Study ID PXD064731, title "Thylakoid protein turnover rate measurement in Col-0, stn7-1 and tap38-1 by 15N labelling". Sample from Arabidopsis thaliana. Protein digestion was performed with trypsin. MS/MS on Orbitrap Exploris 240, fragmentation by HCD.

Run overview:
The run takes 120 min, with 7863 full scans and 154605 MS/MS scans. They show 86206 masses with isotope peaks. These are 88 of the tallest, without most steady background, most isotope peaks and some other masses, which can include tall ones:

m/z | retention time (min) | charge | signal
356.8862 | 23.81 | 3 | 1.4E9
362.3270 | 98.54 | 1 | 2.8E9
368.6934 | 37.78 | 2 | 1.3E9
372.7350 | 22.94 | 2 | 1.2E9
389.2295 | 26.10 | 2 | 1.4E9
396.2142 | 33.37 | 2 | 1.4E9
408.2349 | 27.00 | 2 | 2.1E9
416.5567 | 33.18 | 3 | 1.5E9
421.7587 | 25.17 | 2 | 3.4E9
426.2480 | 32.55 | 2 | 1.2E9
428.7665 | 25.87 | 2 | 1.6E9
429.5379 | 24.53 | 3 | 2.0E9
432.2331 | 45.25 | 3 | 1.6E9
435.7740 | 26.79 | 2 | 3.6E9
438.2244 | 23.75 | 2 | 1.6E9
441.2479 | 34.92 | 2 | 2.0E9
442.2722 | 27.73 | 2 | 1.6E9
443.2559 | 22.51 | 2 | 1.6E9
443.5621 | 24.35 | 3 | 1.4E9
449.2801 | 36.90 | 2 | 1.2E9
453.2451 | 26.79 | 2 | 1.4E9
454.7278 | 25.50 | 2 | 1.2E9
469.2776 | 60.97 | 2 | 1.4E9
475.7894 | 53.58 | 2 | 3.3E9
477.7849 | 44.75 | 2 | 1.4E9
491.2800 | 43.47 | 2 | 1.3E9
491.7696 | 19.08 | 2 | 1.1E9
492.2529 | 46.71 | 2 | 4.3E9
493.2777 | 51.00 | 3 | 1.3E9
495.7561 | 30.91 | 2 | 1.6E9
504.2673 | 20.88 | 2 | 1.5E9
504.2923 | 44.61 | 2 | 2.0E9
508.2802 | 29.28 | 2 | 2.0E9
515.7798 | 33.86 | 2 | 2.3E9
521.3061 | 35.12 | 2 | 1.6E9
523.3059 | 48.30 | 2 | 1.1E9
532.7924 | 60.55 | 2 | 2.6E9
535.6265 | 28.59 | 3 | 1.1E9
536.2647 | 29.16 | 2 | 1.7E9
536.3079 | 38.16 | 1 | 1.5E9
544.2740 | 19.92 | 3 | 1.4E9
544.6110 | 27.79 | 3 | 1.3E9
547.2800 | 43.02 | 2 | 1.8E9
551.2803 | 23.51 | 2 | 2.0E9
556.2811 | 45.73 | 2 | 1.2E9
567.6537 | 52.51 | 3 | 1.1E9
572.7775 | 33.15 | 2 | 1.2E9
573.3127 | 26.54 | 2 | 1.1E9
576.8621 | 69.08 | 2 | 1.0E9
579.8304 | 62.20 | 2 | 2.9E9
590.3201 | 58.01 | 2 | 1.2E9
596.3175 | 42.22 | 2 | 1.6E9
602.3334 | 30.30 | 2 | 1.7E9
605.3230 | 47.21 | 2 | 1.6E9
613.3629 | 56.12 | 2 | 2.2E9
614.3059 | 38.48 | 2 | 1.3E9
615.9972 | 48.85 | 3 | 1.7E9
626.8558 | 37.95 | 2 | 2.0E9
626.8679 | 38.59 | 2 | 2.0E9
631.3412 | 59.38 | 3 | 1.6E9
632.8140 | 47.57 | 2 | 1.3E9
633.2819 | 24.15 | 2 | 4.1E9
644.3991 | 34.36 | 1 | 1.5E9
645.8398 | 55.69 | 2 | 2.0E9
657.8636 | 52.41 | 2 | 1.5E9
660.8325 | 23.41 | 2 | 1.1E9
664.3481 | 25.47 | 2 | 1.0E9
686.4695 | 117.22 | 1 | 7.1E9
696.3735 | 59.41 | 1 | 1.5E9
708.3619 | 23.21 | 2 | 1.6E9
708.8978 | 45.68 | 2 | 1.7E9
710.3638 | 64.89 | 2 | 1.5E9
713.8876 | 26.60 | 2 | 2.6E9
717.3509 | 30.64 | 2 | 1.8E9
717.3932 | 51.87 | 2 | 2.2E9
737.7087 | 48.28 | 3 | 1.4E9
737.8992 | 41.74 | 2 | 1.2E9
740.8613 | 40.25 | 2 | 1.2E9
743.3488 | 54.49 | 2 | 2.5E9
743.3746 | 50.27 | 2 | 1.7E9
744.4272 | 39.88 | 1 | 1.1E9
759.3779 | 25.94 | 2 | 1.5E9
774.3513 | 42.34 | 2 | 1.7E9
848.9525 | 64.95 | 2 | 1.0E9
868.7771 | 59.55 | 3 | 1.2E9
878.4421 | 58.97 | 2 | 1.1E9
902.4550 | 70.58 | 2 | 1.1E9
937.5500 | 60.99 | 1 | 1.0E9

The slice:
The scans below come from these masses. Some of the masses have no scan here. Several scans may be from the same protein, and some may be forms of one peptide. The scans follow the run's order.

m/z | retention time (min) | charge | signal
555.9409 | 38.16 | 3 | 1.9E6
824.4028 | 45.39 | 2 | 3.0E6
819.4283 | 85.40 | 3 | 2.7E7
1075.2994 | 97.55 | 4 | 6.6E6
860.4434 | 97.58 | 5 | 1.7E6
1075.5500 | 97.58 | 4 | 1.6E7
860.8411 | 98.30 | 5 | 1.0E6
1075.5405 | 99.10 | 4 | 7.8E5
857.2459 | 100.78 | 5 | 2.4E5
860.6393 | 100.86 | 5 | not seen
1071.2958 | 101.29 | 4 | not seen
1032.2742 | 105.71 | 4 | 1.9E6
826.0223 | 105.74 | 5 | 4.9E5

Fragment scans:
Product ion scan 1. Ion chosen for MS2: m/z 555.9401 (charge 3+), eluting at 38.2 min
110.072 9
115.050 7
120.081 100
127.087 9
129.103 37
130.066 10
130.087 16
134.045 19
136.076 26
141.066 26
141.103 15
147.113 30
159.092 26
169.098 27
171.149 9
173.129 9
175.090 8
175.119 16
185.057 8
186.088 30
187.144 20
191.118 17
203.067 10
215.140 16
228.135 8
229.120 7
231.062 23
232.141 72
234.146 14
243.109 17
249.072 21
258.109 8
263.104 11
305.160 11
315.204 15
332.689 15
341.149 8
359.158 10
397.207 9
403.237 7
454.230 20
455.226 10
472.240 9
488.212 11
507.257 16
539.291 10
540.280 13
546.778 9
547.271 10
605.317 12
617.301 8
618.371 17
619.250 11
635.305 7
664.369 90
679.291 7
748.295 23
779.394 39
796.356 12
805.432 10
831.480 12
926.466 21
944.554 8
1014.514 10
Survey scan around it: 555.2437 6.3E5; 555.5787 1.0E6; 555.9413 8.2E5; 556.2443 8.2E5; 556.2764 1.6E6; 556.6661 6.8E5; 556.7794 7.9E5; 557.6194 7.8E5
Interpretation: RN[+0.9840]DTMELTVTDIEK, 0.40
Ion assignments: 147.113 is y1 | 605.317 is y5 | 805.432 is y7 | 488.212 is b4 | 619.250 is b5 | 748.295 is b6 | 129.103 is y1-H2O | 130.087 is y1-NH3

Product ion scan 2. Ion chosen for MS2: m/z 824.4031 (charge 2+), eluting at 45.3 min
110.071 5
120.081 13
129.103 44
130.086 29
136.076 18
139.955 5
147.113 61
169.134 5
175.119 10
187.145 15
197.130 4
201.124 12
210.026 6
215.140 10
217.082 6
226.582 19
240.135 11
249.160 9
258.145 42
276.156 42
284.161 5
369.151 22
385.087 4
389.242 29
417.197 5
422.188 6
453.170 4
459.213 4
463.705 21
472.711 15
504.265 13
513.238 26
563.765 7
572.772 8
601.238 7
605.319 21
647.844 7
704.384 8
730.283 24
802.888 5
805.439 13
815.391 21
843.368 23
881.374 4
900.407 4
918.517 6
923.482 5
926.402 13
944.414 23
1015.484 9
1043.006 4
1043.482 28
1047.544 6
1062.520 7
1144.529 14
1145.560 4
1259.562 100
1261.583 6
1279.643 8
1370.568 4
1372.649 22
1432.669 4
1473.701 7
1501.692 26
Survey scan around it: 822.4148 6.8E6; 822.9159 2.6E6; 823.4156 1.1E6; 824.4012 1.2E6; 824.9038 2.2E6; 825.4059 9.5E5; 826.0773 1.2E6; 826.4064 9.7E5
Interpretation: RN[-17.0265]DTMELTVTDIEK, 0.70
Ion assignments: 147.113 is y1 | 276.156 is y2 | 389.242 is y3 | 504.265 is y4 | 605.319 is y5 | 704.384 is y6 | 805.439 is y7 | 918.517 is y8 | 1047.544 is y9 | 1279.643 is y11 | 369.151 is b3 | 601.238 is b5 | 730.283 is b6 | 843.368 is b7 | 422.188 is b7²⁺ | 944.414 is b8 | 472.711 is b8²⁺ | 1043.482 is b9 | 1144.529 is b10 | 572.772 is b10²⁺ | 1259.562 is b11 | 1372.649 is b12 | 1501.692 is b13 | 129.103 is y1-H2O | 130.086 is y1-NH3 | 258.145 is y2-H2O | 1473.701 is y13-H2O | 453.170 is b4-NH3 | 926.402 is b8-H2O | 463.705 is b8-H2O²⁺ | 513.238 is b9-H2O²⁺ | 563.765 is b10-H2O²⁺ | 1015.484 is a9 | 815.391 is precursor-H2O²⁺ | 187.145 is int LT-CO | 197.130 is int LT-H2O | 201.124 is int TV | 215.140 is int LT | 217.082 is int DT | 417.197 is int TVTD

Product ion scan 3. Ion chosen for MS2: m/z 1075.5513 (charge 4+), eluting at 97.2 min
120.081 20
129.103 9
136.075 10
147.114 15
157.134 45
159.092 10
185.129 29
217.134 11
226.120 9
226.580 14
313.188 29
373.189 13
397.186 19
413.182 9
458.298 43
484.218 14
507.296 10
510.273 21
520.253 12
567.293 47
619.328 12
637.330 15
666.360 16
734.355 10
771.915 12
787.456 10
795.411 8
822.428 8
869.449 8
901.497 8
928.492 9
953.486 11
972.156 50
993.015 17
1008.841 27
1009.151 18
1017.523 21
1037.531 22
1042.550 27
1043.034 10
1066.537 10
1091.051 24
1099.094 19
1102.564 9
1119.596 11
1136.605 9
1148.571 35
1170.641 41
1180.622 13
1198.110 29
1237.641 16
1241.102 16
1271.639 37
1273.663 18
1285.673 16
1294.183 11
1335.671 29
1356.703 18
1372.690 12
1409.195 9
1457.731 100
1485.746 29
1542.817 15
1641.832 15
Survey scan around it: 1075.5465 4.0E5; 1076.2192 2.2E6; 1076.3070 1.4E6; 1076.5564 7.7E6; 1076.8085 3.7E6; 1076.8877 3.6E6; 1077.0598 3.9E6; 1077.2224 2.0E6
Interpretation: no peptide assigned

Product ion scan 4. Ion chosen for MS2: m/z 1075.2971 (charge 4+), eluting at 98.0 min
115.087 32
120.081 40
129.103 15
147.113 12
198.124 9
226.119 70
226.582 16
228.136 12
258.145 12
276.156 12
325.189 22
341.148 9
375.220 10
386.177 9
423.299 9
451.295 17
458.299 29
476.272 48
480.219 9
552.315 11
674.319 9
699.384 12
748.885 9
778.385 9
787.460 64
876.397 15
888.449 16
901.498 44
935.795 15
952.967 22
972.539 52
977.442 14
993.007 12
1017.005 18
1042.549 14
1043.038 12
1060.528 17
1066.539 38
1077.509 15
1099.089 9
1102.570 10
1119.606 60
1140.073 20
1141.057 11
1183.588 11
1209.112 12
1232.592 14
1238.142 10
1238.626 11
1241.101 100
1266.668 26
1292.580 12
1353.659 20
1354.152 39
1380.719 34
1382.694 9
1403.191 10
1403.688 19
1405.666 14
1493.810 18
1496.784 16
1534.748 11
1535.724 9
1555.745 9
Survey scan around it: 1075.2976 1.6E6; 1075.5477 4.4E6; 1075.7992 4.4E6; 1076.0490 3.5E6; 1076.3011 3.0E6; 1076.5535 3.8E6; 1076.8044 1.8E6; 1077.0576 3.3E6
Interpretation: RNDTM[+15.9949]ELTVTDIEKLEQVFSDPQVLNFFANPTITVEK, 0.99
Ion assignments: 147.113 is y1 | 276.156 is y2 | 375.220 is y3 | 476.272 is y4 | 787.460 is y7 | 901.498 is y8 | 972.539 is y9 | 1119.606 is y10 | 1266.668 is y11 | 1380.719 is y12 | 1493.810 is y13 | 386.177 is b3 | 876.397 is b7 | 977.442 is b8 | 1292.580 is b11 | 1405.666 is b12 | 888.449 is b15²⁺ | 952.967 is b16²⁺ | 1017.005 is b17²⁺ | 1066.539 is b18²⁺ | 1140.073 is b19²⁺ | 1183.588 is b20²⁺ | 1241.101 is b21²⁺ | 1353.659 is b23²⁺ | 1403.191 is b24²⁺ | 935.795 is b24³⁺ | 1060.528 is b27³⁺ | 129.103 is y1-H2O | 258.145 is y2-H2O | 1102.570 is y10-NH3 | 480.219 is b8-H2O²⁺ | 1232.592 is b21-NH3²⁺ | 198.124 is int PQ-CO | 226.119 is int PQ | 228.136 is int QV | 325.189 is int PQV | 341.148 is int DPQ | 552.315 is int PQVLN | 699.384 is int PQVLNF | 120.081 is imm F | 1354.152 is b23²⁺ M+1 | 1403.688 is b24²⁺ M+1

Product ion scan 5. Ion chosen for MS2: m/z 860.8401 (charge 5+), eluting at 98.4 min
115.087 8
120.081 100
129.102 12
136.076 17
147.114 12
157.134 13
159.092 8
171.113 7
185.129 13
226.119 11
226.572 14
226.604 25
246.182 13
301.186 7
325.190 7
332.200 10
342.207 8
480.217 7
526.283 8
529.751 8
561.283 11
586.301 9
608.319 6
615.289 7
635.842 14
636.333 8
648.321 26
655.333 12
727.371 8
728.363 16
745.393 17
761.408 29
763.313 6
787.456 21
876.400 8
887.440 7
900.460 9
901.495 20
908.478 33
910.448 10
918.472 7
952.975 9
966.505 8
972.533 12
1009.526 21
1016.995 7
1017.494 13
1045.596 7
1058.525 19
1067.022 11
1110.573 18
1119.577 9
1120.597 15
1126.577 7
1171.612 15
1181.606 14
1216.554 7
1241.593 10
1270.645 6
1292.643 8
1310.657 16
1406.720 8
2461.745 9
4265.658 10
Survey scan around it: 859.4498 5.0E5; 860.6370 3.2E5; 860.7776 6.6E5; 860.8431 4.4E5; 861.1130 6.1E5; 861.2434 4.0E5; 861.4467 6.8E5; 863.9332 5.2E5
Interpretation: RNDTM[+15.9949]ELTVTDIEKLEQ[+0.9840]VFSDPQVLNFFANPTITVEK with an M+1 precursor, 0.80; alternatively RNDTM[+15.9949]ELTVTDIEKLEQVFSDPQVLNFFANPTITVEK with an M+2 precursor, 0.05
The 1 Da shift has two readings: isotope or deamidation.
Ion assignments for the leading candidate: 147.114 is y1 | 787.456 is y7 | 901.495 is y8 | 972.533 is y9 | 763.313 is b6 | 876.400 is b7 | 952.975 is b16²⁺ | 1017.494 is b17²⁺ | 1067.022 is b18²⁺ | 1241.593 is b21²⁺ | 129.102 is y1-H2O | 1310.657 is y23-NH3²⁺ | 480.217 is b8-H2O²⁺ | 529.751 is b9-H2O²⁺ | 1058.525 is b18-NH3²⁺ | 325.190 is int PQV | 120.081 is imm F

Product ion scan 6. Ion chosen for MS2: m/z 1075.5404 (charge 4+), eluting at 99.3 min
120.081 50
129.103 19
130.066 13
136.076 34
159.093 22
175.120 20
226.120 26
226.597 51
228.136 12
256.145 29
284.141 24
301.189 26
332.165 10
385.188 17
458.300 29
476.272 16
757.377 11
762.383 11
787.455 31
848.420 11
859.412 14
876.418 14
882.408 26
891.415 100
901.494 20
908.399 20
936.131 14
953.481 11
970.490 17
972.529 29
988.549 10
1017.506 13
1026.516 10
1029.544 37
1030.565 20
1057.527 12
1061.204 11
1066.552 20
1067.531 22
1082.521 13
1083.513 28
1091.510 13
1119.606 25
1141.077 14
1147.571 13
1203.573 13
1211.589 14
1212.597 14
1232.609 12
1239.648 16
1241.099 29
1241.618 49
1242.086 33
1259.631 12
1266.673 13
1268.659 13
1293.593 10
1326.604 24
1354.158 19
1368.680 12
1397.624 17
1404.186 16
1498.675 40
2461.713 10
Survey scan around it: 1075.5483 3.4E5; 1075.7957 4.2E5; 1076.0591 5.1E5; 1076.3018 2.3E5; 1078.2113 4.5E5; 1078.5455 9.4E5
Interpretation: R[+0.9840]NDTM[+15.9949]ELTVTDIEKLEQVFSDPQVLNFFANPTITVEK, 0.25
Ion assignments: 476.272 is y4 | 787.455 is y7 | 901.494 is y8 | 972.529 is y9 | 1119.606 is y10 | 1266.673 is y11 | 1017.506 is b17²⁺ | 1354.158 is b23²⁺ | 936.131 is b24³⁺ | 129.103 is y1-H2O | 130.066 is y2-NH3²⁺ | 120.081 is imm F

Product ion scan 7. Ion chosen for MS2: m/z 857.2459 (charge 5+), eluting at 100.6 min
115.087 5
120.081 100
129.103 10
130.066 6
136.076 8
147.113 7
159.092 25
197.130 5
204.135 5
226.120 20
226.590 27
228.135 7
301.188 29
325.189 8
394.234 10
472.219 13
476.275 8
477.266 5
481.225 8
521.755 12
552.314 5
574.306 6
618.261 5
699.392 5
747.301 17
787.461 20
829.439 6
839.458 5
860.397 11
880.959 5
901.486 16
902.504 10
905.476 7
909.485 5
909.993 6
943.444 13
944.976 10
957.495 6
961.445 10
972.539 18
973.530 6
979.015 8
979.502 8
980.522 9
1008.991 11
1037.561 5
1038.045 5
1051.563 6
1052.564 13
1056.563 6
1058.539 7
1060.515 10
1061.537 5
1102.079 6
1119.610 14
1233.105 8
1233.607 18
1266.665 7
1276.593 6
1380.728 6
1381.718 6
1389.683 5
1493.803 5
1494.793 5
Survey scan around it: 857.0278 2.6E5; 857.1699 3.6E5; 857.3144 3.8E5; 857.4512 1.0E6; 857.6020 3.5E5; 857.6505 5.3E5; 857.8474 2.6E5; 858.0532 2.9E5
Relative to scan 4, this peptide measures about 15.97 Da lighter. Shared peaks include scan 4's y1, y4, y7, y9, y10, y11, y12 and y13. Moved by the same mass, divided by the ion's charge: that scan's b11 to 1276.593, b12 to 1389.683, b16²⁺ to 944.976, b18²⁺ to 1058.539, b21²⁺ to 1233.105.
Interpretation: RNDTMELTVTDIEKLEQVFSDPQVLNFFANPTITVEK, 0.99
Ion assignments: 147.113 is y1 | 476.275 is y4 | 787.461 is y7 | 394.234 is y7²⁺ | 972.539 is y9 | 1119.610 is y10 | 1266.665 is y11 | 1380.728 is y12 | 1493.803 is y13 | 909.485 is y16²⁺ | 618.261 is b5 | 747.301 is b6 | 860.397 is b7 | 961.445 is b8 | 481.225 is b8²⁺ | 1060.515 is b9 | 1276.593 is b11 | 1389.683 is b12 | 944.976 is b16²⁺ | 1008.991 is b17²⁺ | 1058.539 is b18²⁺ | 1233.105 is b21²⁺ | 129.103 is y1-H2O | 130.066 is y2-NH3²⁺ | 1494.793 is y26-H2O²⁺ | 943.444 is b8-H2O | 472.219 is b8-H2O²⁺ | 521.755 is b9-H2O²⁺ | 226.120 is int PQ | 228.135 is int QV | 325.189 is int PQV | 552.314 is int PQVLN | 120.081 is imm F | 909.993 is y16²⁺ M+1 | 1233.607 is b21²⁺ M+1

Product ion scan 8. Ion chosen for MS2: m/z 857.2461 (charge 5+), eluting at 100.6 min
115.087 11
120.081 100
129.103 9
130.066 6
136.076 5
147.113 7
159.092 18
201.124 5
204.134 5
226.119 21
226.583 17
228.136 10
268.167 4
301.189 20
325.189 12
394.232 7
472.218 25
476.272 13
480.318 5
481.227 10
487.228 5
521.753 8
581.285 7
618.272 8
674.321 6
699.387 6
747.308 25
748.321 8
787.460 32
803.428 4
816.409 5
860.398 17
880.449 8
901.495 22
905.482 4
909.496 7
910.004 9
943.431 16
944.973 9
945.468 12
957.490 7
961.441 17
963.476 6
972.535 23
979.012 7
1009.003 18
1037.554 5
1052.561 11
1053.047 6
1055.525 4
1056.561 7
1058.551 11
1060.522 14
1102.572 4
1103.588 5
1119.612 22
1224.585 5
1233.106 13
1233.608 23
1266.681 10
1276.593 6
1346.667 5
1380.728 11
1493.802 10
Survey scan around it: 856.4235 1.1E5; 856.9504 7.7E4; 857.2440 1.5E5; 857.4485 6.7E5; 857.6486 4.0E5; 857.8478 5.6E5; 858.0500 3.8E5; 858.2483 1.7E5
Same precursor as scan 7 and at about the same time. The peaks in common include that scan's y7, y7²⁺, y9, y10, y11, y12, y13 and y16²⁺.
Interpretation: RNDTMELTVTDIEKLEQVFSDPQVLNFFANPTITVEK, 0.99
Ion assignments: 147.113 is y1 | 476.272 is y4 | 787.460 is y7 | 394.232 is y7²⁺ | 901.495 is y8 | 972.535 is y9 | 1119.612 is y10 | 1266.681 is y11 | 1380.728 is y12 | 1493.802 is y13 | 909.496 is y16²⁺ | 487.228 is b4 | 618.272 is b5 | 747.308 is b6 | 860.398 is b7 | 961.441 is b8 | 481.227 is b8²⁺ | 1060.522 is b9 | 581.285 is b10²⁺ | 1276.593 is b11 | 880.449 is b15²⁺ | 944.973 is b16²⁺ | 1009.003 is b17²⁺ | 1058.551 is b18²⁺ | 1233.106 is b21²⁺ | 129.103 is y1-H2O | 130.066 is y2-NH3²⁺ | 1102.572 is y10-NH3 | 943.431 is b8-H2O | 472.218 is b8-H2O²⁺ | 521.753 is b9-H2O²⁺ | 1224.585 is b21-NH3²⁺ | 201.124 is int TV | 226.119 is int PQ | 228.136 is int QV | 325.189 is int PQV | 699.387 is int PQVLNF | 120.081 is imm F | 910.004 is y16²⁺ M+1 | 945.468 is b16²⁺ M+1 | 1233.608 is b21²⁺ M+1

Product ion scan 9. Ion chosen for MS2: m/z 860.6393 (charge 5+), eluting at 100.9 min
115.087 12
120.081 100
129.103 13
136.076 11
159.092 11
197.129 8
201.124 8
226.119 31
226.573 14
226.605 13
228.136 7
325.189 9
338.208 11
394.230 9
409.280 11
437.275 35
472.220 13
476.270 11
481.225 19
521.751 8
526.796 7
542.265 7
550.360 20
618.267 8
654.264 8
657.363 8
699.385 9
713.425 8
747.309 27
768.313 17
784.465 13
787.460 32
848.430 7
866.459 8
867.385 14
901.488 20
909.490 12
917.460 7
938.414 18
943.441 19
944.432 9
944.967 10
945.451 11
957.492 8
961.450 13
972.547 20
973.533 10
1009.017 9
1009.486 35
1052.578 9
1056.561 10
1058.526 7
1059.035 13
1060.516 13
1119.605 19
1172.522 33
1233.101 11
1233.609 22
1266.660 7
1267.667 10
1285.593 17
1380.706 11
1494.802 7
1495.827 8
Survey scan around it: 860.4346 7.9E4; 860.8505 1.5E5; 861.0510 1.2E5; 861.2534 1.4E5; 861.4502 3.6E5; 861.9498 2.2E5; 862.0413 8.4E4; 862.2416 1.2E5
Interpretation: RNDTMELTVTDIEKLEQVFSDP[+15.9949]QVLNFFANPTITVEK with an M+1 precursor, 0.90
Ion assignments: 476.270 is y4 | 787.460 is y7 | 394.230 is y7²⁺ | 901.488 is y8 | 972.547 is y9 | 1119.605 is y10 | 1266.660 is y11 | 1380.706 is y12 | 618.267 is b5 | 747.309 is b6 | 961.450 is b8 | 481.225 is b8²⁺ | 1060.516 is b9 | 944.967 is b16²⁺ | 1009.017 is b17²⁺ | 1058.526 is b18²⁺ | 1233.101 is b21²⁺ | 129.103 is y1-H2O | 943.441 is b8-H2O | 944.432 is b8-NH3 | 472.220 is b8-H2O²⁺ | 521.751 is b9-H2O²⁺ | 201.124 is int TV | 228.136 is int QV | 120.081 is imm F | 1059.035 is b18²⁺ M+1 | 1233.609 is b21²⁺ M+1 | 1267.667 is y11 M+1

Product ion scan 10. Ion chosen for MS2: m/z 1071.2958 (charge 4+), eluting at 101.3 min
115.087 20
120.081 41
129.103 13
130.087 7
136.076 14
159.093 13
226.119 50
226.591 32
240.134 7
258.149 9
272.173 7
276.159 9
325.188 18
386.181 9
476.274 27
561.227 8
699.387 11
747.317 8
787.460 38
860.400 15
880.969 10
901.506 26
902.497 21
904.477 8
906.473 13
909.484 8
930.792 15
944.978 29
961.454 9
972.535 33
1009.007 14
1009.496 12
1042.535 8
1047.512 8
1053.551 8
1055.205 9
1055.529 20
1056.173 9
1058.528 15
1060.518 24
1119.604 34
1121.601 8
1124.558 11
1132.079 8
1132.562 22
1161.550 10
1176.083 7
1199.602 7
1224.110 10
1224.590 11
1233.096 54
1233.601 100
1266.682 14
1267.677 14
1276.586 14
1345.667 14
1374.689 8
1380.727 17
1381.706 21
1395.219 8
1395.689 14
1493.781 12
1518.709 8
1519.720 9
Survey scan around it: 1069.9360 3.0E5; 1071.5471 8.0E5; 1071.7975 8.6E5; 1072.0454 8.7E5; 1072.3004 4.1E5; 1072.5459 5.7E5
The same neutral mass as scan 7, at another charge. Recurring here: scan 7's y4, y7, y9, y10, y11, y12, y13 and y16²⁺.
Interpretation: RNDTMELTVTDIEKLEQVFSDPQVLNFFANPTITVEK, 0.99
Ion assignments: 276.159 is y2 | 476.274 is y4 | 787.460 is y7 | 901.506 is y8 | 972.535 is y9 | 1119.604 is y10 | 1266.682 is y11 | 1380.727 is y12 | 1493.781 is y13 | 909.484 is y16²⁺ | 386.181 is b3 | 747.317 is b6 | 860.400 is b7 | 961.454 is b8 | 1060.518 is b9 | 1161.550 is b10 | 1276.586 is b11 | 1518.709 is b13 | 944.978 is b16²⁺ | 1009.007 is b17²⁺ | 1058.528 is b18²⁺ | 1132.079 is b19²⁺ | 1233.096 is b21²⁺ | 1345.667 is b23²⁺ | 1395.219 is b24²⁺ | 1055.205 is b27³⁺ | 129.103 is y1-H2O | 130.087 is y1-NH3 | 258.149 is y2-H2O | 1224.110 is b21-H2O²⁺ | 1224.590 is b21-NH3²⁺ | 226.119 is int PQ | 325.188 is int PQV | 699.387 is int PQVLNF | 120.081 is imm F | 1233.601 is b21²⁺ M+1 | 1267.677 is y11 M+1 | 1519.720 is b13 M+1

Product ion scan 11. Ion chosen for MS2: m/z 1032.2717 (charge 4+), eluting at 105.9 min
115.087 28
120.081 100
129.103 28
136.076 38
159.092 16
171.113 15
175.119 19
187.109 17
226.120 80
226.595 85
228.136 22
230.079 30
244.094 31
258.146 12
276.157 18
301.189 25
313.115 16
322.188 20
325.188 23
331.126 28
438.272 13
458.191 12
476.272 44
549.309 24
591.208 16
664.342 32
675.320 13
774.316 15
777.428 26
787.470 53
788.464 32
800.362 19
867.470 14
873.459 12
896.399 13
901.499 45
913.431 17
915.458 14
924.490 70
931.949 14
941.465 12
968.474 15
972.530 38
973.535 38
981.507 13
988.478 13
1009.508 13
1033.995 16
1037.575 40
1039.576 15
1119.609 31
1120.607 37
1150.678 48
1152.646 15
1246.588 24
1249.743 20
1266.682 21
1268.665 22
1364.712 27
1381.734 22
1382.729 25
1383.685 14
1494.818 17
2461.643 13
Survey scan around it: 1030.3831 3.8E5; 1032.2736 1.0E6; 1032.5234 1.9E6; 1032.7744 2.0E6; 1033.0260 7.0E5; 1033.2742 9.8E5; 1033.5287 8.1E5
Against scan 10, this peptide measures about 156.10 Da lighter. Recurring here: scan 10's y2, y4, y7, y8, y9, y10 and y11. Shifted by that mass: that scan's b3 to 230.079 (b2 here), b6 to 591.208 (b5 here).
Interpretation: NDTMELTVTDIEKLEQVFSDPQVLNFFANPTITVEK, 0.90
Ion assignments: 276.157 is y2 | 476.272 is y4 | 787.470 is y7 | 901.499 is y8 | 972.530 is y9 | 1119.609 is y10 | 1266.682 is y11 | 1382.729 is y24²⁺ | 230.079 is b2 | 331.126 is b3 | 591.208 is b5 | 129.103 is y1-H2O | 258.146 is y2-H2O | 1494.818 is y26-H2O²⁺ | 313.115 is b3-H2O | 325.188 is int PQV | 438.272 is int PQVL | 120.081 is imm F | 973.535 is y9 M+1 | 1120.607 is y10 M+1

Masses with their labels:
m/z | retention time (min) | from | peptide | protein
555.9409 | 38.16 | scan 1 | RN[+0.9840]DTMELTVTDIEK (only a guess) | ATPD, if the peptide is right
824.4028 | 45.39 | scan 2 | RN[-17.0265]DTMELTVTDIEK (uncertain) | ATPD, if the peptide is right
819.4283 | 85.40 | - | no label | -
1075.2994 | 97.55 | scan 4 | RNDTM[+15.9949]ELTVTDIEKLEQVFSDPQVLNFFANPTITVEK | ATPD
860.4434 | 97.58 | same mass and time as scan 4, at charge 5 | RNDTM[+15.9949]ELTVTDIEKLEQVFSDPQVLNFFANPTITVEK | ATPD
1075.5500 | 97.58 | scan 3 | no label | -
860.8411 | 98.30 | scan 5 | RNDTM[+15.9949]ELTVTDIEKLEQ[+0.9840]VFSDPQVLNFFANPTITVEK with an M+1 precursor (uncertain) | ATPD
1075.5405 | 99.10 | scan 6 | R[+0.9840]NDTM[+15.9949]ELTVTDIEKLEQVFSDPQVLNFFANPTITVEK (only a guess) | ATPD, if the peptide is right
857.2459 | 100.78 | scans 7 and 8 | RNDTMELTVTDIEKLEQVFSDPQVLNFFANPTITVEK | ATPD
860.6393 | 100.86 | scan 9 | RNDTMELTVTDIEKLEQVFSDP[+15.9949]QVLNFFANPTITVEK with an M+1 precursor | ATPD
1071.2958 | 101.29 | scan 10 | RNDTMELTVTDIEKLEQVFSDPQVLNFFANPTITVEK | ATPD
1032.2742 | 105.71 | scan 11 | NDTMELTVTDIEKLEQVFSDPQVLNFFANPTITVEK | ATPD
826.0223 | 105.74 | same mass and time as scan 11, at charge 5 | NDTMELTVTDIEKLEQVFSDPQVLNFFANPTITVEK | ATPD

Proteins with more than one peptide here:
- Scans 4, 5, 7, 8, 9, 10 and 11: 2 peptides of ATP synthase subunit delta, chloroplastic (ATPD, Q9SSS9). These scans cover residues 65-101 of its 234 residues. Scans 1, 2 and 6 may belong here too.